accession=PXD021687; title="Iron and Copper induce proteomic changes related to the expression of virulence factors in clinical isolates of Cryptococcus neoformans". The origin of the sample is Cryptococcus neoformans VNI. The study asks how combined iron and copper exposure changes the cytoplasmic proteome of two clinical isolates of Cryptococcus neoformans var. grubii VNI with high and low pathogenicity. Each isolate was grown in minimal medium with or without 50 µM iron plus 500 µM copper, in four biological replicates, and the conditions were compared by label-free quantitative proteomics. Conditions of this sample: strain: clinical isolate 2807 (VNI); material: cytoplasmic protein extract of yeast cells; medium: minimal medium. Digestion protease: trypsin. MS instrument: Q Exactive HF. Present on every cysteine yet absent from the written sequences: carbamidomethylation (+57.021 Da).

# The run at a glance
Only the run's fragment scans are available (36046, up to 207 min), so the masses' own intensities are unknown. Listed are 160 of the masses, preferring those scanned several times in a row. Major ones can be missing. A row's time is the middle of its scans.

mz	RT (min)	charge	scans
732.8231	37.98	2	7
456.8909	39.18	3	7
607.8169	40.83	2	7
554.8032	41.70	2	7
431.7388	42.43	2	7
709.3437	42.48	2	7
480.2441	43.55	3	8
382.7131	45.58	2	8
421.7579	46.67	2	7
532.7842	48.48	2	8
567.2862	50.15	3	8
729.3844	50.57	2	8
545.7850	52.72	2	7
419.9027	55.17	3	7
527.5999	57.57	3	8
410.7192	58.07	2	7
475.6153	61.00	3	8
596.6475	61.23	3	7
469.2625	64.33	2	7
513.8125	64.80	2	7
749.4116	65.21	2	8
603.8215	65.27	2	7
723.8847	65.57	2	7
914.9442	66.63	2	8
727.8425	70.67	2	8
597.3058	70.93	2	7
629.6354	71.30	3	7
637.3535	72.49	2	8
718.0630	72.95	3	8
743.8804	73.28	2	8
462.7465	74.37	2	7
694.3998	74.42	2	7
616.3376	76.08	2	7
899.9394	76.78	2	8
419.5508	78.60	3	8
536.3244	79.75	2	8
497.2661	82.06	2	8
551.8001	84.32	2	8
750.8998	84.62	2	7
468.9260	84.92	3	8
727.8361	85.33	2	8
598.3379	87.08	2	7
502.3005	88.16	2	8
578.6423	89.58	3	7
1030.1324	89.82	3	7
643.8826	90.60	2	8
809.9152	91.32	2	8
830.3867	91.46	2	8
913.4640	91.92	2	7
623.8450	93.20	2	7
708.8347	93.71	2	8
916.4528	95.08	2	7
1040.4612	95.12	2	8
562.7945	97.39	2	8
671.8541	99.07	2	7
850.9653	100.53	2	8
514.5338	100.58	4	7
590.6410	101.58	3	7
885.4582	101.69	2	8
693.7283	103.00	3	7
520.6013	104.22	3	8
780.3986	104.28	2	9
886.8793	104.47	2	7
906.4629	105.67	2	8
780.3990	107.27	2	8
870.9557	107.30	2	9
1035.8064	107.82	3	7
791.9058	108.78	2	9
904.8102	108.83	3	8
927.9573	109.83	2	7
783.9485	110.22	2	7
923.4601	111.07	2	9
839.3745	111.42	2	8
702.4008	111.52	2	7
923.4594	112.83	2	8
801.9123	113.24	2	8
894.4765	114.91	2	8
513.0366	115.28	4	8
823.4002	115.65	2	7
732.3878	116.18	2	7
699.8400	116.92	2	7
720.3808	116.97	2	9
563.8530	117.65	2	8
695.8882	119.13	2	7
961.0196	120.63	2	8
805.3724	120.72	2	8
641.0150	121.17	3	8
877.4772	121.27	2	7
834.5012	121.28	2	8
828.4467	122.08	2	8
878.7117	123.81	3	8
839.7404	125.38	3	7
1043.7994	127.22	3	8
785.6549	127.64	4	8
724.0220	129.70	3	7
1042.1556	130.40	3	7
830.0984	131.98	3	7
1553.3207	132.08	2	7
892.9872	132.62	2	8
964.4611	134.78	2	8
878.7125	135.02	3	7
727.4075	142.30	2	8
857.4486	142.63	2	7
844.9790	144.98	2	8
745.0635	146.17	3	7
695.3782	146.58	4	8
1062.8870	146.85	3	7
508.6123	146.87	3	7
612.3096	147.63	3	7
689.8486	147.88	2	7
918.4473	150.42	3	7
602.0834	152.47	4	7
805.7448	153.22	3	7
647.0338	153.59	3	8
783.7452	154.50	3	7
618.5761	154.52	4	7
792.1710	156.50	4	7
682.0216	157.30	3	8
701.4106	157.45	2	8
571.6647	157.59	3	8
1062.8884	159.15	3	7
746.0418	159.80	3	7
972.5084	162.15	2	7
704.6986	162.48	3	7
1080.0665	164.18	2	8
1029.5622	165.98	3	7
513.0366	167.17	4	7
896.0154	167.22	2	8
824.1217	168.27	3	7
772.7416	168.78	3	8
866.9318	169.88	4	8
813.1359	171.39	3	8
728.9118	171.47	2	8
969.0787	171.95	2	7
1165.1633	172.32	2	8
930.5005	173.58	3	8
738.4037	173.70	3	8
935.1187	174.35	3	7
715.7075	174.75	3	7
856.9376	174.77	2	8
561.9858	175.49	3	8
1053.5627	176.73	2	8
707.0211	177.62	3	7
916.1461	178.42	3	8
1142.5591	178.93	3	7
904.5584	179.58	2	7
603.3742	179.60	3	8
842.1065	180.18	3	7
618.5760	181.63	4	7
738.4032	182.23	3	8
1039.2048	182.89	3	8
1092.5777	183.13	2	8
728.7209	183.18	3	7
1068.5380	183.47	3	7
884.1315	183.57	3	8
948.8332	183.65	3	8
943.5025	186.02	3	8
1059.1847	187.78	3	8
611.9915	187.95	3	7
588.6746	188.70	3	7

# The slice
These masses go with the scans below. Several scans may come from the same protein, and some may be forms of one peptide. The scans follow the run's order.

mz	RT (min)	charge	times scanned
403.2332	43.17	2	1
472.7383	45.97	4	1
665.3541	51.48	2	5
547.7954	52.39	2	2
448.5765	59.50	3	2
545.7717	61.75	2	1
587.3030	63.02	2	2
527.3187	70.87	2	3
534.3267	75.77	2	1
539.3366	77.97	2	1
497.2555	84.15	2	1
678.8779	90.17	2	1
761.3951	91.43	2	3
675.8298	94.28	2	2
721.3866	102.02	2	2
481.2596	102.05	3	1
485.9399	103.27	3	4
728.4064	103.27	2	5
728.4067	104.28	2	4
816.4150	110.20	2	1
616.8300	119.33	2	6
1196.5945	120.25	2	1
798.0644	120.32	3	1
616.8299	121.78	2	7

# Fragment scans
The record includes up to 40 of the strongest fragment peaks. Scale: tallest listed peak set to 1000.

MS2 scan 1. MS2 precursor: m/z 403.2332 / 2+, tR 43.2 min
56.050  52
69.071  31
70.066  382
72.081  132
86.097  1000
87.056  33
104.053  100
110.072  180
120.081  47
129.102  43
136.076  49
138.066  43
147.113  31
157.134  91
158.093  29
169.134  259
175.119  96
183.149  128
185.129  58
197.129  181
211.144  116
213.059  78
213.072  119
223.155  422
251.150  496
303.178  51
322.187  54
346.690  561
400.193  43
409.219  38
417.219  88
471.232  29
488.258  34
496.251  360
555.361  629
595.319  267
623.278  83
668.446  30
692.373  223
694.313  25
Peak annotations: y1 = 175.119 | y2 = 322.187 | y3 = 409.219 | y4 = 496.251 | y5 = 595.319 | y6 = 692.373 | y6^2 = 346.690 | b2 = 211.144 | y1-NH3 = 158.093 | a2 = 183.149 | PV-CO internal = 169.134 | PV internal = 197.129 | imm P = 70.066 | imm V = 72.081 | imm L/I = 86.097 | imm F = 120.081
Best candidate: IPVSSFR
Probability correct: 99%
Protein: CENP-V/GFA domain-containing protein (CNAG_04043, J9VH97)

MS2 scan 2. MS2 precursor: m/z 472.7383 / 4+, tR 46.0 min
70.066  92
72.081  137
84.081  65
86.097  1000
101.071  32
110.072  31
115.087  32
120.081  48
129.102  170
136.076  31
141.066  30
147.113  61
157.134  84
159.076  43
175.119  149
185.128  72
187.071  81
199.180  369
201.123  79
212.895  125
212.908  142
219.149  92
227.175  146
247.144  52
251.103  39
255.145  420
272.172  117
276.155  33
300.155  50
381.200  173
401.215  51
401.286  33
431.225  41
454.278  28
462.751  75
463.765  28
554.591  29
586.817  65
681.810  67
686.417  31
Peak annotations: y1 = 147.113 | y2 = 276.155 | y7^2 = 431.225 | y12^2 = 681.810 | y15^3 = 554.591 | b2 = 227.175 | y1-H2O = 129.102 | a2 = 199.180 | LAD internal = 300.155 | imm K-NH3 = 84.081 | imm L/I = 86.097
Best candidate: LLADLGEEADKRDGEEK
Probability correct: 90%
Protein: Probable phosphatase HAD1 (HAD1, J9VX38)

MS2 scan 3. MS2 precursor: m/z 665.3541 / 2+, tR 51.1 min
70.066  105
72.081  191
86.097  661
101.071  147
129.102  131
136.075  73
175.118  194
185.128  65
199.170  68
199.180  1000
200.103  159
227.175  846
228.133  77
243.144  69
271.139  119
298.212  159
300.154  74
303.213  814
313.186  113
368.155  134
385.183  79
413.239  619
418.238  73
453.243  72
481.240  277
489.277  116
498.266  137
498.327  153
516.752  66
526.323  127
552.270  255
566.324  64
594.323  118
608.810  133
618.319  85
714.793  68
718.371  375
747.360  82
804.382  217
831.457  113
Peak annotations: y1 = 175.118 | y2 = 303.213 | y3 = 418.238 | y4 = 489.277 | y5 = 618.319 | y6 = 747.360 | y7 = 804.382 | y9^2 = 516.752 | y10^2 = 552.270 | y11^2 = 608.810 | b2 = 227.175 | b3 = 298.212 | b4 = 413.239 | b5 = 526.323 | a2 = 199.180 | a5 = 498.327 | LA internal = 185.128 | LAD internal = 300.154 | imm L/I = 86.097
Best candidate: LLADLGEEADKR
Probability correct: 99%
Protein: Probable phosphatase HAD1 (HAD1, J9VX38)

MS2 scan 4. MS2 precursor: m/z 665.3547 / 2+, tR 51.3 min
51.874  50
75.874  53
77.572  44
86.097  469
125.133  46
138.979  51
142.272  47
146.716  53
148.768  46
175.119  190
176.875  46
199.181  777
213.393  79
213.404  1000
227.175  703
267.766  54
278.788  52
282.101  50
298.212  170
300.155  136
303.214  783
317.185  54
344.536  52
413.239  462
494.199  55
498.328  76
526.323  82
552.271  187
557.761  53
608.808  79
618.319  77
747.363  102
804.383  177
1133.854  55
The same precursor as scan 3 and at about the same time. The peaks in common include that scan's b5, y1, y2, y5, y6, y7, y10^2 and y11^2.
Peak annotations: y1 = 175.119 | y2 = 303.214 | y5 = 618.319 | y6 = 747.363 | y7 = 804.383 | y10^2 = 552.271 | y11^2 = 608.808 | b2 = 227.175 | b3 = 298.212 | b4 = 413.239 | b5 = 526.323 | a2 = 199.181 | a5 = 498.328 | LAD internal = 300.155 | imm L/I = 86.097
Best candidate: LLADLGEEADKR
Probability correct: 99%
Protein: Probable phosphatase HAD1 (HAD1, J9VX38)

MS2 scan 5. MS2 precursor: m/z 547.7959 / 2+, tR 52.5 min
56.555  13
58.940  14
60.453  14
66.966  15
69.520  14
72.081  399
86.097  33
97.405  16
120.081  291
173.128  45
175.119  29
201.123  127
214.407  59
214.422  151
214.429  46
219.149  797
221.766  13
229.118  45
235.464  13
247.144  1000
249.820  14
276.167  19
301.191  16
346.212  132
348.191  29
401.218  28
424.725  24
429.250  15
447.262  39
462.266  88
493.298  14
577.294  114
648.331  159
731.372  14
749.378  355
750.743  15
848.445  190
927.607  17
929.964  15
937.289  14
Peak annotations: y1 = 175.119 | y2 = 276.167 | y4 = 462.266 | y5 = 577.294 | y6 = 648.331 | y7 = 749.378 | y8 = 848.445 | y8^2 = 424.725 | b2 = 247.144 | b3 = 346.212 | b4 = 447.262 | y7-H2O = 731.372 | b4-H2O = 429.250 | a2 = 219.149 | VT-CO internal = 173.128 | VT internal = 201.123 | FVT internal = 348.191 | imm V = 72.081 | imm F = 120.081
Best candidate: VFVTADSVTR
Probability correct: 99%
Protein: Probable phosphatase HAD1 (HAD1, J9VX38)

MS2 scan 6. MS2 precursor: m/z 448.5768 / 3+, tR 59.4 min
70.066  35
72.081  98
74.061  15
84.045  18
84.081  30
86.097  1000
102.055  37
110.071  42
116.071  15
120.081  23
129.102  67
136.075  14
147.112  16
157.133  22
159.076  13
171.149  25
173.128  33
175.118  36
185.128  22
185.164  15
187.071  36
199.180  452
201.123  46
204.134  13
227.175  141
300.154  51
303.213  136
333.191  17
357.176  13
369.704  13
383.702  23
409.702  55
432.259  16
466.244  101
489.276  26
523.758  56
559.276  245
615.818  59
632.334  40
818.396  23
Relative to scan 4, this peptide measures about 14.01 Da heavier. Shared peaks include that scan's b2, y1 and y2. Shifted by that mass, divided by the ion's charge: that scan's y5 to 632.334, y7 to 818.396, y10^2 to 559.276, y11^2 to 615.818.
Peak annotations: y1 = 175.118 | y2 = 303.213 | y4 = 489.276 | y5 = 632.334 | y7 = 818.396 | y7^2 = 409.702 | y8^2 = 466.244 | y9^2 = 523.758 | y10^2 = 559.276 | y11^2 = 615.818 | b2 = 227.175 | a2 = 199.180 | LA-CO internal = 157.133 | AD-CO internal = 159.076 | LA internal = 185.128 | AD internal = 187.071 | LAD internal = 300.154 | ADLG internal = 357.176 | imm E-H2O = 84.045 | imm K-NH3 = 84.081 | imm L/I = 86.097 | imm E = 102.055
Best candidate: LLADLGEE[Methyl]ADKR
Probability correct: 85%
Protein: Probable phosphatase HAD1 (HAD1, J9VX38)

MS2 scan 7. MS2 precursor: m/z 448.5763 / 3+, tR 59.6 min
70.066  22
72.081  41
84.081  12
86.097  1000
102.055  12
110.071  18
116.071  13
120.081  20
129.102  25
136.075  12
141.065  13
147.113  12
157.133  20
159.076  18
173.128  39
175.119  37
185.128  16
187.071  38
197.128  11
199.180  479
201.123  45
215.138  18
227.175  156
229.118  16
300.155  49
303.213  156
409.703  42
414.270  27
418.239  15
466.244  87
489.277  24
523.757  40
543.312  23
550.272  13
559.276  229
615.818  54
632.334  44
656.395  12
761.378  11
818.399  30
Same precursor as scan 6 and at about the same time. The peaks in common include that scan's y4, y5, y7, y7^2, y8^2, y9^2, y10^2 and y11^2.
Peak annotations: y1 = 175.119 | y2 = 303.213 | y3 = 418.239 | y4 = 489.277 | y5 = 632.334 | y6 = 761.378 | y7 = 818.399 | y7^2 = 409.703 | y8^2 = 466.244 | y9^2 = 523.757 | y10^2 = 559.276 | y11^2 = 615.818 | b2 = 227.175 | y10-H2O^2 = 550.272 | a2 = 199.180 | LA-CO internal = 157.133 | AD-CO internal = 159.076 | LA internal = 185.128 | AD internal = 187.071 | DL-CO internal = 201.123 | DL internal = 229.118 | LAD internal = 300.155 | imm K-NH3 = 84.081 | imm L/I = 86.097 | imm E = 102.055
Best candidate: LLADLGEE[Methyl]ADKR
Probability correct: 90%
Protein: Probable phosphatase HAD1 (HAD1, J9VX38)

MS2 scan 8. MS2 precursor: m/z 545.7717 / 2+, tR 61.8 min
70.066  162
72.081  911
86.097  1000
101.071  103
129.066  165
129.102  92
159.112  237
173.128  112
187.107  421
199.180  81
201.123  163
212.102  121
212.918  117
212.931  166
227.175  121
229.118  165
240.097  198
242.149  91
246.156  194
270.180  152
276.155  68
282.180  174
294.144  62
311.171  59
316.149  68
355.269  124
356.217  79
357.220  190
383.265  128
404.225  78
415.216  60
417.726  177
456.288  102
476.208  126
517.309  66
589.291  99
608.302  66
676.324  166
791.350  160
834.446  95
Peak annotations: y2 = 246.156 | y4 = 476.208 | y5 = 589.291 | y6 = 676.324 | y7 = 791.350 | b2 = 187.107 | b4 = 415.216 | b3-H2O = 282.180 | a2 = 159.112 | SL-CO internal = 173.128 | SL internal = 201.123 | LD internal = 229.118 | SLD internal = 316.149 | imm V = 72.081 | imm L/I = 86.097
Best candidate: VSLDSLDDAR
Probability correct: 99%
Protein: CENP-V/GFA domain-containing protein (CNAG_04043, J9VH97)

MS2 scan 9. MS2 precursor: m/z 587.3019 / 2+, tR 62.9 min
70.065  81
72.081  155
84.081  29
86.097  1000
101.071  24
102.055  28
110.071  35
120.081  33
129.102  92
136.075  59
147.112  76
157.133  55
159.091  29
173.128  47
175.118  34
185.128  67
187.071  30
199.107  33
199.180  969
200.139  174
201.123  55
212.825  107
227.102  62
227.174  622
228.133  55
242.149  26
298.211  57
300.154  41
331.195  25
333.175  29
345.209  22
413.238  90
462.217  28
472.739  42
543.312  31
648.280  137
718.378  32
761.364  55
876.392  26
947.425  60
Relative to scan 3, this peptide measures about 156.10 Da lighter. Shared peaks include that scan's b2, b3 and b4. Shifted by that mass: scan 3's y2 to 147.112 (y1 here), y4 to 333.175 (y3 here), y5 to 462.217 (y4 here), y7 to 648.280 (y6 here).
Peak annotations: y1 = 147.112 | y3 = 333.175 | y4 = 462.217 | y6 = 648.280 | y7 = 761.364 | y8 = 876.392 | y9 = 947.425 | b2 = 227.174 | b3 = 298.211 | b4 = 413.238 | y1-H2O = 129.102 | a2 = 199.180 | LA-CO internal = 157.133 | LA internal = 185.128 | AD internal = 187.071 | LAD internal = 300.154 | imm K-NH3 = 84.081 | imm L/I = 86.097 | imm E = 102.055
Best candidate: LLADLGEEADK
Probability correct: 99%
Protein: Probable phosphatase HAD1 (HAD1, J9VX38)

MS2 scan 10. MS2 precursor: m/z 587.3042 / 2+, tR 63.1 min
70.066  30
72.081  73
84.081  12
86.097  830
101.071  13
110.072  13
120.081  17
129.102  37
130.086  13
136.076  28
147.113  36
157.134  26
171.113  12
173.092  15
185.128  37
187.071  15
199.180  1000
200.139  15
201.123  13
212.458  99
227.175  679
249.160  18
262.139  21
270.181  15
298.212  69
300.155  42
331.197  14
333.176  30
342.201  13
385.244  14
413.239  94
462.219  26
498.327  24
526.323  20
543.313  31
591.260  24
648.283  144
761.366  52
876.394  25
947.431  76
Same precursor as scan 9 and at about the same time. Shared peaks include scan 9's b4, y1, y3, y4, y6, y7, y8 and y9.
Peak annotations: y1 = 147.113 | y2 = 262.139 | y3 = 333.176 | y4 = 462.219 | y5 = 591.260 | y6 = 648.283 | y7 = 761.366 | y8 = 876.394 | y9 = 947.431 | b2 = 227.175 | b3 = 298.212 | b4 = 413.239 | b5 = 526.323 | y1-H2O = 129.102 | y1-NH3 = 130.086 | a2 = 199.180 | a4 = 385.244 | a5 = 498.327 | LA-CO internal = 157.134 | LG internal = 171.113 | LA internal = 185.128 | AD internal = 187.071 | LAD internal = 300.155 | imm K-NH3 = 84.081 | imm L/I = 86.097
Best candidate: LLADLGEEADK
Probability correct: 99%
Protein: Probable phosphatase HAD1 (HAD1, J9VX38)

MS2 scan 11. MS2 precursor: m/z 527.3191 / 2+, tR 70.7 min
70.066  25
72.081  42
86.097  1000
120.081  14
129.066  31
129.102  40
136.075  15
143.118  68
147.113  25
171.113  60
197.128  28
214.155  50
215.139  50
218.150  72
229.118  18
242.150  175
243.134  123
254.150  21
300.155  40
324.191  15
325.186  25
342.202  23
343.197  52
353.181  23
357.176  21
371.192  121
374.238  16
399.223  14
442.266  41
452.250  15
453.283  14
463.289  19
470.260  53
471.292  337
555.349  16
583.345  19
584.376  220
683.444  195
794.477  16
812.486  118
Peak annotations: y1 = 147.113 | y2 = 218.150 | y4 = 374.238 | y5 = 471.292 | y6 = 584.376 | y7 = 683.444 | y8 = 812.486 | y9^2 = 463.289 | b2 = 129.066 | b3 = 242.150 | b4 = 371.192 | b5 = 470.260 | b6 = 583.345 | y1-H2O = 129.102 | y8-H2O = 794.477 | b4-H2O = 353.181 | b5-H2O = 452.250 | a3 = 214.155 | a4 = 343.197 | a5 = 442.266 | a6 = 555.349 | GI-CO internal = 143.118 | GI internal = 171.113 | IE-CO internal = 215.139 | EV internal = 229.118 | IE internal = 243.134 | PGV internal = 254.150 | GIE internal = 300.155 | IEV-H2O internal = 324.191 | PGVA internal = 325.186 | IEV internal = 342.202 | GIEV internal = 399.223 | imm P = 70.066 | imm V = 72.081 | imm L/I = 86.097
Best candidate: AGIEVLPGVAK
Probability correct: 99%
Protein: Probable phosphatase HAD1 (HAD1, J9VX38)

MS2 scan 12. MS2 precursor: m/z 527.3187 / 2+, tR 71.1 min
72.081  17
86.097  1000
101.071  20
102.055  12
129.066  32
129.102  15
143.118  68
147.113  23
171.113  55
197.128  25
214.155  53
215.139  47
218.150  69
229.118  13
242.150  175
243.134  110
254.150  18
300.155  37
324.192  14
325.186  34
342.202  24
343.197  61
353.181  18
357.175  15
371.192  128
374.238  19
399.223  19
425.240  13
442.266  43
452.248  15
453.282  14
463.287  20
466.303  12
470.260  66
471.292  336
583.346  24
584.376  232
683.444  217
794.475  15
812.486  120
Same precursor as scan 11 and at about the same time. The peaks in common include that scan's y1, y2, y4, y5, y6, y7, y8 and y9^2.
Peak annotations: y1 = 147.113 | y2 = 218.150 | y4 = 374.238 | y5 = 471.292 | y6 = 584.376 | y7 = 683.444 | y8 = 812.486 | y9^2 = 463.287 | b2 = 129.066 | b3 = 242.150 | b4 = 371.192 | b5 = 470.260 | b6 = 583.346 | y1-H2O = 129.102 | y8-H2O = 794.475 | b4-H2O = 353.181 | b5-H2O = 452.248 | a2 = 101.071 | a3 = 214.155 | a4 = 343.197 | a5 = 442.266 | GI-CO internal = 143.118 | GI internal = 171.113 | IE-CO internal = 215.139 | EV internal = 229.118 | IE internal = 243.134 | PGV internal = 254.150 | GIE internal = 300.155 | IEV-H2O internal = 324.192 | PGVA internal = 325.186 | IEV internal = 342.202 | GIEV internal = 399.223 | imm V = 72.081 | imm L/I = 86.097 | imm E = 102.055
Best candidate: AGIEVLPGVAK
Probability correct: 99%
Protein: Probable phosphatase HAD1 (HAD1, J9VX38)

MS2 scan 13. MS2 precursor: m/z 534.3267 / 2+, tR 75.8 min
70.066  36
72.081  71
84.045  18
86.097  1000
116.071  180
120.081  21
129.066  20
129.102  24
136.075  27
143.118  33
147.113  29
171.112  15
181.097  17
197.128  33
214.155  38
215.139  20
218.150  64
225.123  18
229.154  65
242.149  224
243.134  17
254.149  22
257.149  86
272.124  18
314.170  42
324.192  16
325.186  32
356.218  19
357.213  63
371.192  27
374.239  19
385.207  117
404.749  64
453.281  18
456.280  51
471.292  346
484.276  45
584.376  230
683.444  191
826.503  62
Compared with scan 11, the neutral mass is about 14.02 Da heavier. Shared peaks include scan 11's b2, b3, y1, y2, y4, y5, y6 and y7. Shifted by that mass: scan 11's b4 to 385.207, b5 to 484.276, y8 to 826.503.
Peak annotations: y1 = 147.113 | y2 = 218.150 | y4 = 374.239 | y5 = 471.292 | y6 = 584.376 | y7 = 683.444 | y8 = 826.503 | b2 = 129.066 | b3 = 242.149 | b4 = 385.207 | b5 = 484.276 | y1-H2O = 129.102 | y4-NH3 = 357.213 | y8-H2O^2 = 404.749 | a3 = 214.155 | a5 = 456.280 | GI-CO internal = 143.118 | GI internal = 171.112 | E[Methyl]V-CO internal = 215.139 | E[Methyl]V-H2O internal = 225.123 | IE[Methyl]-CO internal = 229.154 | E[Methyl]V internal = 243.134 | PGV internal = 254.149 | IE[Methyl] internal = 257.149 | GIE[Methyl] internal = 314.170 | PGVA internal = 325.186 | IE[Methyl]V internal = 356.218 | imm P = 70.066 | imm V = 72.081 | imm L/I = 86.097
Best candidate: AGIE[Methyl]VLPGVAK
Probability correct: 90%
Protein: Probable phosphatase HAD1 (HAD1, J9VX38)

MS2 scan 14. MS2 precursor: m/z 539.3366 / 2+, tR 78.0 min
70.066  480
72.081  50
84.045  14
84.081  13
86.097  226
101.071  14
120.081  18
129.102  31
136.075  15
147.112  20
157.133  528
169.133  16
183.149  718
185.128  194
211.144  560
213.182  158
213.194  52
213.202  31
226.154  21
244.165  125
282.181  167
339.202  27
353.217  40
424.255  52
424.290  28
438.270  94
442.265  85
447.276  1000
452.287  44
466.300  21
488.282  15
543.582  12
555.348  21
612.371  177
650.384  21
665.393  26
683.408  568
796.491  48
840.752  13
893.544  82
Peak annotations: y1 = 147.112 | y2 = 244.165 | y4 = 442.265 | y5 = 555.348 | y6 = 612.371 | y7 = 683.408 | y8 = 796.491 | y9 = 893.544 | y9^2 = 447.276 | b2 = 185.128 | b3 = 282.181 | b5 = 466.300 | y1-H2O = 129.102 | y2-H2O = 226.154 | y4-H2O = 424.255 | y7-H2O = 665.393 | y9-H2O^2 = 438.270 | a2 = 157.133 | IP-CO internal = 183.149 | IP internal = 211.144 | PIAG internal = 339.202 | PIAGL internal = 452.287 | imm P = 70.066 | imm K-NH3 = 84.081 | imm L/I = 86.097
Best candidate: AIPIAGLPTPK
Probability correct: 99%
Protein: Probable phosphatase HAD1 (HAD1, J9VX38)

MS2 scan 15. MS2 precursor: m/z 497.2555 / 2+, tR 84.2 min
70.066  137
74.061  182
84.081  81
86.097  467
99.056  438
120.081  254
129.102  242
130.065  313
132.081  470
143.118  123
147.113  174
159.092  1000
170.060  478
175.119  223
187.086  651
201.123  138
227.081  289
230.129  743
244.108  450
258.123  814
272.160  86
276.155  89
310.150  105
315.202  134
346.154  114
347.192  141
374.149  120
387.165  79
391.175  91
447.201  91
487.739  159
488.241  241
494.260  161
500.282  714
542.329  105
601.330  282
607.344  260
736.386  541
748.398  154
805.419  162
Peak annotations: y1 = 147.113 | y2 = 276.155 | y3 = 347.192 | y4 = 494.260 | y5 = 607.344 | y6 = 736.386 | b2 = 258.123 | b3 = 387.165 | y1-H2O = 129.102 | a2 = 230.129 | imm K-NH3 = 84.081 | imm L/I = 86.097 | imm F = 120.081 | imm W = 159.092
Best candidate: AWELFAEK
Probability correct: 99%
Protein: Probable phosphatase HAD1 (HAD1, J9VX38)
Probable co-eluting peptide: WGFTPLDR, 2+, precursor 496.25. Ions: y1 = 175.119 | b2 = 244.108 | b3 = 391.175 | y4 = 500.282 | y5 = 601.330 | y6 = 748.398 | y7 = 805.419

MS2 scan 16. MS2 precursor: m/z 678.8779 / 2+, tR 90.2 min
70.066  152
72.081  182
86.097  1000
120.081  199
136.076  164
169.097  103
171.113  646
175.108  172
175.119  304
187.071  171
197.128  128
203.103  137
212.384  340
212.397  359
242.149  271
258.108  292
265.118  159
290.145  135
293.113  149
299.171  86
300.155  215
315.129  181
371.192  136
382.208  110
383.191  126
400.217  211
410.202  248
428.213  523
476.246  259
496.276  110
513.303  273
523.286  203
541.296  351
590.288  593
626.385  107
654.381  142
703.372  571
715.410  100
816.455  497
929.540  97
Peak annotations: y1 = 175.119 | y2 = 290.145 | y4 = 476.246 | y5 = 590.288 | y6 = 703.372 | y7 = 816.455 | y8 = 929.540 | b2 = 171.113 | b3 = 242.149 | b4 = 299.171 | b5 = 428.213 | b6 = 541.296 | b7 = 654.381 | y7-NH3^2 = 400.217 | b5-H2O = 410.202 | b6-H2O = 523.286 | a6 = 513.303 | a7 = 626.385 | GE internal = 187.071 | AGE internal = 258.108 | GEI internal = 300.155 | GAGE internal = 315.129 | AGEI internal = 371.192 | imm V = 72.081 | imm L/I = 86.097
Best candidate: LGAGEILLNSVDR
Probability correct: 99%
Protein: Imidazole glycerol phosphate synthase hisHF (CNAG_00743, J9VFK1)

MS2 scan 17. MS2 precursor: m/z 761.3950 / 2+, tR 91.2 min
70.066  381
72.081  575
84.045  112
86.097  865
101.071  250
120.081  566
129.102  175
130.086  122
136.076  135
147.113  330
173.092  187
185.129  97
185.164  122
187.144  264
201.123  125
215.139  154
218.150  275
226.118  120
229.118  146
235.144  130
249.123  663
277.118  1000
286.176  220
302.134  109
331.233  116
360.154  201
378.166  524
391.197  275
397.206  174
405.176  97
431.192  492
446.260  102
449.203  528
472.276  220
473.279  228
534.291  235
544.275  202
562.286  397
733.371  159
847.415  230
Peak annotations: y1 = 147.113 | y2 = 218.150 | y3 = 331.233 | y4 = 446.260 | y7 = 733.371 | y8 = 847.415 | b2 = 277.118 | b3 = 378.166 | b4 = 449.203 | b5 = 562.286 | y1-H2O = 129.102 | y1-NH3 = 130.086 | y2-NH3 = 201.123 | b3-H2O = 360.154 | b4-H2O = 431.192 | b5-H2O = 544.275 | a2 = 249.123 | a5 = 534.291 | TA internal = 173.092 | AI internal = 185.129 | DI internal = 229.118 | TAI internal = 286.176 | ETA internal = 302.134 | imm E-H2O = 84.045 | imm L/I = 86.097 | imm F = 120.081
Best candidate: FETAILNSAEDIAK
Probability correct: 99%
Protein: Probable phosphatase HAD1 (HAD1, J9VX38)

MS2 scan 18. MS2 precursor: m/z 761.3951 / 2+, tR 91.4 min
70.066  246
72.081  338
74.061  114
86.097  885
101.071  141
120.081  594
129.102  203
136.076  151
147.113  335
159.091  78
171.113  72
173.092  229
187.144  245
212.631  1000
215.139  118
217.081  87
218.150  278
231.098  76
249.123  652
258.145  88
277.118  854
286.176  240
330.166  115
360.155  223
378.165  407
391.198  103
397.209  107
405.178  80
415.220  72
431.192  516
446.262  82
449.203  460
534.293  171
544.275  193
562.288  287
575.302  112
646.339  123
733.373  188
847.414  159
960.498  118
The same precursor as scan 17 and at about the same time. Shared peaks include scan 17's b3, b4, b5, y1, y2, y4, y7 and y8.
Peak annotations: y1 = 147.113 | y2 = 218.150 | y4 = 446.262 | y5 = 575.302 | y6 = 646.339 | y7 = 733.373 | y8 = 847.414 | y9 = 960.498 | b2 = 277.118 | b3 = 378.165 | b4 = 449.203 | b5 = 562.288 | y1-H2O = 129.102 | b3-H2O = 360.155 | b4-H2O = 431.192 | b5-H2O = 544.275 | a2 = 249.123 | a5 = 534.293 | TA internal = 173.092 | ET internal = 231.098 | TAI internal = 286.176 | ETAI internal = 415.220 | imm T = 74.061 | imm L/I = 86.097 | imm F = 120.081
Best candidate: FETAILNSAEDIAK
Probability correct: 99%
Protein: Probable phosphatase HAD1 (HAD1, J9VX38)

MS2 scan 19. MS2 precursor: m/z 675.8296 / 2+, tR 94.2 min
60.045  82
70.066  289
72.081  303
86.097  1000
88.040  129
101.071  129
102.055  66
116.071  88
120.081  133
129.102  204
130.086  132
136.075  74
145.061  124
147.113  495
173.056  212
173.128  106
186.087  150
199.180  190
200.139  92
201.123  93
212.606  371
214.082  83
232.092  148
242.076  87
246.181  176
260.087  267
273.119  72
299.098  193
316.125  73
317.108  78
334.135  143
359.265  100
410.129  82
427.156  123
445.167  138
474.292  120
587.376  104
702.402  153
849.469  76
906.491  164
Peak annotations: y1 = 147.113 | y2 = 246.181 | y3 = 359.265 | y4 = 474.292 | y5 = 587.376 | y6 = 702.402 | y7 = 849.469 | y8 = 906.491 | b2 = 173.056 | b3 = 260.087 | b4 = 317.108 | b5 = 445.167 | y1-H2O = 129.102 | y1-NH3 = 130.086 | b3-H2O = 242.076 | b4-H2O = 299.098 | b5-H2O = 427.156 | a1 = 88.040 | a2 = 145.061 | a3 = 232.092 | GQ internal = 186.087 | SGQ internal = 273.119 | imm S = 60.045 | imm V = 72.081 | imm L/I = 86.097 | imm Q = 101.071 | imm F = 120.081
Best candidate: DGSGQGFDLDLVK
Probability correct: 99%
Protein: Imidazole glycerol phosphate synthase hisHF (CNAG_00743, J9VFK1)

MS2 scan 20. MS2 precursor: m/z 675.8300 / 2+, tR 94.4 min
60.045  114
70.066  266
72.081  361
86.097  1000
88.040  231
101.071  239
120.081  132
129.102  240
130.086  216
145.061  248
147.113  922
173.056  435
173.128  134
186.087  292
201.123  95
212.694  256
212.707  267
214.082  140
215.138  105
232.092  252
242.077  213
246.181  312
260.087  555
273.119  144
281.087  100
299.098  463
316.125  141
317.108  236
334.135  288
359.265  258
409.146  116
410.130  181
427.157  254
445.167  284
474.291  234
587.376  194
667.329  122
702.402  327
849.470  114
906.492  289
The same precursor as scan 19 and at about the same time. Recurring here: scan 19's y1, y2, y3, y4, y5, y6, y7 and y8.
Peak annotations: y1 = 147.113 | y2 = 246.181 | y3 = 359.265 | y4 = 474.291 | y5 = 587.376 | y6 = 702.402 | y7 = 849.470 | y8 = 906.492 | b2 = 173.056 | b3 = 260.087 | b4 = 317.108 | b5 = 445.167 | y1-H2O = 129.102 | y1-NH3 = 130.086 | b3-H2O = 242.077 | b4-H2O = 299.098 | b5-H2O = 427.157 | a1 = 88.040 | a2 = 145.061 | a3 = 232.092 | GQ internal = 186.087 | SGQ internal = 273.119 | imm S = 60.045 | imm V = 72.081 | imm L/I = 86.097 | imm Q = 101.071 | imm F = 120.081
Best candidate: DGSGQGFDLDLVK
Probability correct: 99%
Protein: Imidazole glycerol phosphate synthase hisHF (CNAG_00743, J9VFK1)

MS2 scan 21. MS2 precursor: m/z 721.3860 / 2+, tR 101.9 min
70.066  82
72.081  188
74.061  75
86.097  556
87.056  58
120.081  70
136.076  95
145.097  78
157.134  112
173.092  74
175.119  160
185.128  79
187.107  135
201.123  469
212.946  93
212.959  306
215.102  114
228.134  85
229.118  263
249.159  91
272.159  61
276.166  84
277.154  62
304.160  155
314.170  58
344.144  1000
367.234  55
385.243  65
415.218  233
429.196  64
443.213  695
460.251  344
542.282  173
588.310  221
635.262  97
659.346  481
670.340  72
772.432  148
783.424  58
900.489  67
Peak annotations: y1 = 175.119 | y2 = 304.160 | y4 = 460.251 | y5 = 588.310 | y6 = 659.346 | y7 = 772.432 | y8 = 900.489 | b2 = 229.118 | b3 = 344.144 | b4 = 443.213 | b5 = 542.282 | b6 = 670.340 | b7 = 783.424 | a2 = 201.123 | a4 = 415.218 | LA-CO internal = 157.134 | LA internal = 185.128 | DV-CO internal = 187.107 | DV internal = 215.102 | VQ internal = 228.134 | DVV internal = 314.170 | imm V = 72.081 | imm L/I = 86.097
Best candidate: DIDVVQLAQGVER
Probability correct: 99%
Protein: Imidazole glycerol phosphate synthase hisHF (CNAG_00743, J9VFK1)

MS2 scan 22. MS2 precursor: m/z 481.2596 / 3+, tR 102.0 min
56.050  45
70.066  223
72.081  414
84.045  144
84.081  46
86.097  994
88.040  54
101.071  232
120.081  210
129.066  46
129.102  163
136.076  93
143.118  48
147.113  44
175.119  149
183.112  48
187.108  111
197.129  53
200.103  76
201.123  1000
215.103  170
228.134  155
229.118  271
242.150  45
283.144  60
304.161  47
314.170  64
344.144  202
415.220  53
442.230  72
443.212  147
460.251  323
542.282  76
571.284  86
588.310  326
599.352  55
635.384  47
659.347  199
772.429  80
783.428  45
Same neutral mass as scan 21, at another charge and at about the same time. Shared peaks include scan 21's b5, b7, y1, y2, y4, y5, y6 and y7.
Peak annotations: y1 = 175.119 | y2 = 304.161 | y4 = 460.251 | y5 = 588.310 | y6 = 659.347 | y7 = 772.429 | b2 = 229.118 | b3 = 344.144 | b4 = 443.212 | b5 = 542.282 | b7 = 783.428 | y5-NH3 = 571.284 | y8-NH3^2 = 442.230 | a1 = 88.040 | a2 = 201.123 | a4 = 415.220 | DV-CO internal = 187.108 | AQ internal = 200.103 | DV internal = 215.103 | VQ internal = 228.134 | QL internal = 242.150 | DVV internal = 314.170 | imm V = 72.081 | imm E-H2O = 84.045 | imm L/I = 86.097 | imm Q = 101.071
Best candidate: DIDVVQLAQGVER
Probability correct: 99%
Protein: Imidazole glycerol phosphate synthase hisHF (CNAG_00743, J9VFK1)

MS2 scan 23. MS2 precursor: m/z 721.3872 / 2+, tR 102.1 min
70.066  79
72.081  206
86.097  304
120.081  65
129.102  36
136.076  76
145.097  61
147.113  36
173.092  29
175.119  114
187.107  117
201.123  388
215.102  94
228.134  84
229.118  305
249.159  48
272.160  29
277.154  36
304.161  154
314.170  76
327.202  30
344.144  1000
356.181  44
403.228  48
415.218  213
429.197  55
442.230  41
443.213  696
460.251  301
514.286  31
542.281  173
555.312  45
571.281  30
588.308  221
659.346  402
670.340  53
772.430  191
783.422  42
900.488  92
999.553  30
Same precursor as scan 21 and at about the same time. Shared peaks include scan 21's b7, y1, y2, y4, y5, y6, y7 and y8.
Peak annotations: y1 = 175.119 | y2 = 304.161 | y3 = 403.228 | y4 = 460.251 | y5 = 588.308 | y6 = 659.346 | y7 = 772.430 | y8 = 900.488 | y9 = 999.553 | b2 = 229.118 | b3 = 344.144 | b4 = 443.213 | b5 = 542.281 | b6 = 670.340 | b7 = 783.422 | y5-NH3 = 571.281 | y8-NH3^2 = 442.230 | a2 = 201.123 | a4 = 415.218 | a5 = 514.286 | DV-CO internal = 187.107 | DV internal = 215.102 | VQ internal = 228.134 | DVV internal = 314.170 | VVQ internal = 327.202 | imm V = 72.081 | imm L/I = 86.097
Best candidate: DIDVVQLAQGVER
Probability correct: 99%
Protein: Imidazole glycerol phosphate synthase hisHF (CNAG_00743, J9VFK1)

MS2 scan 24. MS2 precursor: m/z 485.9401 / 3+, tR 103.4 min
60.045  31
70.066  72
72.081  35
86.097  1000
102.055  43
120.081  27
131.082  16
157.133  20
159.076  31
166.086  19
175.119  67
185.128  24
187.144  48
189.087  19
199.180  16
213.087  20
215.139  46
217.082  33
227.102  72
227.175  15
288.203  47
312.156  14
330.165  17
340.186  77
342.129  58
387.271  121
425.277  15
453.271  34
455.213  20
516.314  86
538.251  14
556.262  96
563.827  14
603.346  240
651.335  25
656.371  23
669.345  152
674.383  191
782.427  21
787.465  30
Peak annotations: y1 = 175.119 | y2 = 288.203 | y3 = 387.271 | y4 = 516.314 | y5 = 603.346 | y6 = 674.383 | y7 = 787.465 | y10^2 = 563.827 | b2 = 215.139 | b3 = 330.165 | b5 = 556.262 | b6 = 669.345 | b7 = 782.427 | y6-H2O = 656.371 | b3-H2O = 312.156 | b5-H2O = 538.251 | b6-H2O = 651.335 | a2 = 187.144 | AS-CO internal = 131.082 | LA-CO internal = 157.133 | AS internal = 159.076 | LA internal = 185.128 | TD-CO internal = 189.087 | LL-CO internal = 199.180 | DP internal = 213.087 | TD internal = 217.082 | PE internal = 227.102 | LL internal = 227.175 | PEL internal = 340.186 | DPE internal = 342.129 | PELL internal = 453.271 | DPEL internal = 455.213 | imm S = 60.045 | imm P = 70.066 | imm V = 72.081 | imm L/I = 86.097 | imm E = 102.055
Best candidate: ITDPELLASEVIR
Probability correct: 99%
Protein: Probable phosphatase HAD1 (HAD1, J9VX38)

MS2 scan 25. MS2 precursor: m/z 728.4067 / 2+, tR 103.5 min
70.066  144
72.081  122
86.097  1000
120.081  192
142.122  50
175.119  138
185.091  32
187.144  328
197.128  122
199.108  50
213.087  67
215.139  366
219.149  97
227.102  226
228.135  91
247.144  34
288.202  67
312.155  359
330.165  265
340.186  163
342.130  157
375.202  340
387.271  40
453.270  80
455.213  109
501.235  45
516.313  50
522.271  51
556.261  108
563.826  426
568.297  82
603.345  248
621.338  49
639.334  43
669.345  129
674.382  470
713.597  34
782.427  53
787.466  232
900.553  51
The same neutral mass as scan 24, at another charge and at about the same time. The peaks in common include that scan's y1, y2, y3, y4, y5, y6, y7 and y10^2.
Peak annotations: y1 = 175.119 | y2 = 288.202 | y3 = 387.271 | y4 = 516.313 | y5 = 603.345 | y6 = 674.382 | y7 = 787.466 | y8 = 900.553 | y10^2 = 563.826 | y11^2 = 621.338 | b2 = 215.139 | b3 = 330.165 | b5 = 556.261 | b6 = 669.345 | b7 = 782.427 | b2-H2O = 197.128 | b3-H2O = 312.155 | a2 = 187.144 | DP-CO internal = 185.091 | PE-CO internal = 199.108 | DP internal = 213.087 | PE internal = 227.102 | PEL internal = 340.186 | DPE internal = 342.130 | PELL internal = 453.270 | DPEL internal = 455.213 | imm P = 70.066 | imm V = 72.081 | imm L/I = 86.097
Best candidate: ITDPELLASEVIR
Probability correct: 99%
Protein: Probable phosphatase HAD1 (HAD1, J9VX38)

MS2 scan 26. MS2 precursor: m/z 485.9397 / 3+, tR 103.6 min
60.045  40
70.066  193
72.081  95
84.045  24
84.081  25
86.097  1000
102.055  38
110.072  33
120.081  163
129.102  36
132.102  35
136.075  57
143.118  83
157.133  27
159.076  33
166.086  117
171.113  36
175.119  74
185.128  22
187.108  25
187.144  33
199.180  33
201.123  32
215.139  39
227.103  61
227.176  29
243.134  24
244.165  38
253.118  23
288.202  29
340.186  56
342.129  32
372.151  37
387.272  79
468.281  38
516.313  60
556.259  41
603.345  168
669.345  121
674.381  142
Same precursor as scan 24 and at about the same time. Recurring here: that scan's b5, b6, y1, y2, y3, y4, y5 and y6.
Peak annotations: y1 = 175.119 | y2 = 288.202 | y3 = 387.272 | y4 = 516.313 | y5 = 603.345 | y6 = 674.381 | b2 = 215.139 | b5 = 556.259 | b6 = 669.345 | a2 = 187.144 | LA-CO internal = 157.133 | AS internal = 159.076 | LA internal = 185.128 | LL-CO internal = 199.180 | PE internal = 227.103 | LL internal = 227.176 | EL internal = 243.134 | PEL internal = 340.186 | DPE internal = 342.129 | imm S = 60.045 | imm P = 70.066 | imm V = 72.081 | imm E-H2O = 84.045 | imm L/I = 86.097 | imm E = 102.055
Best candidate: ITDPELLASEVIR
Probability correct: 99%
Protein: Probable phosphatase HAD1 (HAD1, J9VX38)

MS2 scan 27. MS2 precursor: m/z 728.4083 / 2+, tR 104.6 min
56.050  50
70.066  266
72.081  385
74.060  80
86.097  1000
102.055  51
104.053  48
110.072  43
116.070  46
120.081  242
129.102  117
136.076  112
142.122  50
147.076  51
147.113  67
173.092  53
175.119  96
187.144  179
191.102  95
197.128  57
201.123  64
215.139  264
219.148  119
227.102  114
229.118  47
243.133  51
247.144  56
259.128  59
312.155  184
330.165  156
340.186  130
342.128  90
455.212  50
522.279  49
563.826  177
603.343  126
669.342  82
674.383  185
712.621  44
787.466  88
Same precursor as scan 25. Recurring here: that scan's b2, b3, b6, y1, y5, y6, y7 and y10^2.
Peak annotations: y1 = 175.119 | y5 = 603.343 | y6 = 674.383 | y7 = 787.466 | y10^2 = 563.826 | b2 = 215.139 | b3 = 330.165 | b6 = 669.342 | b2-H2O = 197.128 | b3-H2O = 312.155 | a2 = 187.144 | EV-CO internal = 201.123 | PE internal = 227.102 | EV internal = 229.118 | EL internal = 243.133 | PEL internal = 340.186 | DPE internal = 342.128 | DPEL internal = 455.212 | imm P = 70.066 | imm V = 72.081 | imm T = 74.060 | imm L/I = 86.097 | imm E = 102.055
Best candidate: ITDPELLASEVIR
Probability correct: 99%
Protein: Probable phosphatase HAD1 (HAD1, J9VX38)

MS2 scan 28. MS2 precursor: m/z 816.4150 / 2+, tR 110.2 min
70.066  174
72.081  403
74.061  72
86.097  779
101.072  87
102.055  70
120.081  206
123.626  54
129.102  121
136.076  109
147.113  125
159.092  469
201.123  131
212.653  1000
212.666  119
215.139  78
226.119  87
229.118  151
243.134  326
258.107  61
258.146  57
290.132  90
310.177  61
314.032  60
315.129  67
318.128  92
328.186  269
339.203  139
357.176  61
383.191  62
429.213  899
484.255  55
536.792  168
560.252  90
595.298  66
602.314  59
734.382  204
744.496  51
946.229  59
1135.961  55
Peak annotations: y1 = 147.113 | y6 = 734.382 | y9^2 = 536.792 | y10^2 = 602.314 | b2 = 243.134 | b3 = 429.213 | b4 = 560.252 | y1-H2O = 129.102 | y2-NH3 = 258.146 | a2 = 215.139 | PQ internal = 226.119 | WM-CO internal = 290.132 | WM internal = 318.128 | PQI internal = 339.203 | imm P = 70.066 | imm T = 74.061 | imm L/I = 86.097 | imm Q = 101.072 | imm E = 102.055 | imm F = 120.081 | imm W = 159.092
Best candidate: LEWMPQIPNTFQK
Probability correct: 90%
Protein: CENP-V/GFA domain-containing protein (CNAG_04043, J9VH97)

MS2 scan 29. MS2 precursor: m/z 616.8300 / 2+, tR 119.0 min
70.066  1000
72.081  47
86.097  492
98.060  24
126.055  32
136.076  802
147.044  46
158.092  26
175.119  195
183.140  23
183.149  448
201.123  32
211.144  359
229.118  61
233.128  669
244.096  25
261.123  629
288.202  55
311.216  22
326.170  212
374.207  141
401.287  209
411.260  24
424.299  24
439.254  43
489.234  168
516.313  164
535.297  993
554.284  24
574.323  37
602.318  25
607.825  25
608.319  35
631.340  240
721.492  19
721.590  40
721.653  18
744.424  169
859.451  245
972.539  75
Peak annotations: y1 = 175.119 | y2 = 288.202 | y3 = 401.287 | y4 = 516.313 | y5 = 631.340 | y6 = 744.424 | y7 = 859.451 | y8 = 972.539 | y9^2 = 535.297 | b2 = 261.123 | b3 = 374.207 | b4 = 489.234 | b5 = 602.318 | y1-NH3 = 158.092 | a2 = 233.128 | a5 = 574.323 | precursor-H2O^2 = 607.825 | precursor-NH3^2 = 608.319 | PL-CO internal = 183.149 | LD-CO internal = 201.123 | PL internal = 211.144 | LD internal = 229.118 | PLD internal = 326.170 | PLDL internal = 439.254 | PLDLD internal = 554.284 | imm P = 70.066 | imm L/I = 86.097 | imm Y = 136.076
Best candidate: YPLDLDDILR
Probability correct: 99%
Protein: Probable phosphatase HAD1 (HAD1, J9VX38)

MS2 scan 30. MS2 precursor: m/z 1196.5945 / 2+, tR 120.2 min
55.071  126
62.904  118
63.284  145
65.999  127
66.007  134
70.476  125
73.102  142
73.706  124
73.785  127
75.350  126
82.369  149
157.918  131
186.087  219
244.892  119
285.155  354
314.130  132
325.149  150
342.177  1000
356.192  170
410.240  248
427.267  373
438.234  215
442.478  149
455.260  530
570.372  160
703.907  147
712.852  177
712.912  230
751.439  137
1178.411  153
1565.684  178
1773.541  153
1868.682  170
Peak annotations: b2 = 186.087 | b3 = 285.155 | b4 = 342.177 | b5 = 455.260 | b4-NH3 = 325.149 | b5-NH3 = 438.234 | a5 = 427.267
Best candidate: NAVGIPVVSSSGAGSPADFEEVFR
Probability correct: 60%
Protein: Imidazole glycerol phosphate synthase hisHF (CNAG_00743, J9VFK1), if the peptide is right

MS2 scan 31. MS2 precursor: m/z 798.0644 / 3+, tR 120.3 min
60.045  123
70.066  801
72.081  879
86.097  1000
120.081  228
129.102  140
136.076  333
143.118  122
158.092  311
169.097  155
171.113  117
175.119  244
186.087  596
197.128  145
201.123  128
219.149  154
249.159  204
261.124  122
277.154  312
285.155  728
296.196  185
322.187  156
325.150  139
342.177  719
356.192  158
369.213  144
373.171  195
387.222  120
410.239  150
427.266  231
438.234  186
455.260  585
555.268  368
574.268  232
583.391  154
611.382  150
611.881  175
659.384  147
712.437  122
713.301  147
Peak annotations: y1 = 175.119 | y2 = 322.187 | y9^2 = 555.268 | b2 = 186.087 | b3 = 285.155 | b4 = 342.177 | b5 = 455.260 | b4-NH3 = 325.150 | b5-NH3 = 438.234 | a2 = 158.092 | a5 = 427.266 | AV-CO internal = 143.118 | PA internal = 169.097 | AV internal = 171.113 | PV internal = 197.128 | PVV internal = 296.196 | imm S = 60.045 | imm P = 70.066 | imm V = 72.081 | imm L/I = 86.097 | imm F = 120.081
Best candidate: NAVGIPVVSSSGAGSPADFEEVFR
Probability correct: 90%
Protein: Imidazole glycerol phosphate synthase hisHF (CNAG_00743, J9VFK1)

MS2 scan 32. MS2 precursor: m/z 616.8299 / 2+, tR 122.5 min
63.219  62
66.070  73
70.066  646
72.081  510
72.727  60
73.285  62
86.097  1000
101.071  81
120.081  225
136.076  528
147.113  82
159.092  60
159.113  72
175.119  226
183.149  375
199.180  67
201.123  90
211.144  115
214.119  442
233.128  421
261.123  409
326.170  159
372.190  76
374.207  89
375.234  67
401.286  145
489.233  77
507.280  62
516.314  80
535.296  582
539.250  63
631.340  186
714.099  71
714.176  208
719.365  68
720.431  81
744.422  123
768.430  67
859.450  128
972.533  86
The same precursor as scan 29, but 3 min later. Shared peaks include that scan's y1, y3, y4, y5, y6, y7, y8 and y9^2.
Peak annotations: y1 = 175.119 | y3 = 401.286 | y4 = 516.314 | y5 = 631.340 | y6 = 744.422 | y7 = 859.450 | y8 = 972.533 | y9^2 = 535.296 | b2 = 261.123 | b3 = 374.207 | b4 = 489.233 | a2 = 233.128 | PL-CO internal = 183.149 | PL internal = 211.144 | PLD internal = 326.170 | imm P = 70.066 | imm L/I = 86.097 | imm Y = 136.076
Best candidate: YPLDLDDILR
Probability correct: 99%
Protein: Probable phosphatase HAD1 (HAD1, J9VX38)

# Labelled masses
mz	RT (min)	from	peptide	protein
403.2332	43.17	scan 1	IPVSSFR	CENP-V/GFA domain-containing protein (J9VH97)
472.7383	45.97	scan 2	LLADLGEEADKRDGEEK	HAD1
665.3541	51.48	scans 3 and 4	LLADLGEEADKR	HAD1
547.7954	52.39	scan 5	VFVTADSVTR	HAD1
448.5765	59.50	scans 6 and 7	LLADLGEE[Methyl]ADKR	HAD1
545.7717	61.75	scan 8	VSLDSLDDAR	CENP-V/GFA domain-containing protein (J9VH97)
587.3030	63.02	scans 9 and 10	LLADLGEEADK	HAD1
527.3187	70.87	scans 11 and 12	AGIEVLPGVAK	HAD1
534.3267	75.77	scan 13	AGIE[Methyl]VLPGVAK	HAD1
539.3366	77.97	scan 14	AIPIAGLPTPK	HAD1
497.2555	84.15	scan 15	AWELFAEK	HAD1
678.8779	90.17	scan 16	LGAGEILLNSVDR	Imidazole glycerol phosphate synthase hisHF (J9VFK1)
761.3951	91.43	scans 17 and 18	FETAILNSAEDIAK	HAD1
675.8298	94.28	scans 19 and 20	DGSGQGFDLDLVK	Imidazole glycerol phosphate synthase hisHF (J9VFK1)
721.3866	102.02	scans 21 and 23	DIDVVQLAQGVER	Imidazole glycerol phosphate synthase hisHF (J9VFK1)
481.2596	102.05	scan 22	DIDVVQLAQGVER	Imidazole glycerol phosphate synthase hisHF (J9VFK1)
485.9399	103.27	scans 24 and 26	ITDPELLASEVIR	HAD1
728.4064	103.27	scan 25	ITDPELLASEVIR	HAD1
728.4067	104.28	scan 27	ITDPELLASEVIR	HAD1
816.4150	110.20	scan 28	LEWMPQIPNTFQK	CENP-V/GFA domain-containing protein (J9VH97)
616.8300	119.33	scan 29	YPLDLDDILR	HAD1
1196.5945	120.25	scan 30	NAVGIPVVSSSGAGSPADFEEVFR (uncertain)	Imidazole glycerol phosphate synthase hisHF (J9VFK1), if the peptide is right
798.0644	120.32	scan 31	NAVGIPVVSSSGAGSPADFEEVFR	Imidazole glycerol phosphate synthase hisHF (J9VFK1)
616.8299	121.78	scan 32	YPLDLDDILR	HAD1

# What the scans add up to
- Scans 1, 8 and 28: 3 peptides of CENP-V/GFA domain-containing protein (CNAG_04043, J9VH97). These scans cover residues 18-27, 50-56 and 120-132 of its 137 residues.
- Scans 2, 3, 4, 5, 6, 7, 9, 10, 11, 12, 13, 14, 15, 17, 18, 24, 25, 26, 27, 29 and 32: 10 peptides of Probable phosphatase HAD1 (HAD1, J9VX38). These scans cover residues 76-93, 110-136, 141-168 and 183-203 of its 411 residues.
- Scans 16, 19, 20, 21, 22, 23 and 31: 4 peptides of Imidazole glycerol phosphate synthase hisHF (CNAG_00743, J9VFK1). These scans cover residues 512-550 and 554-577 of its 619 residues. Scan 30 may belong here too.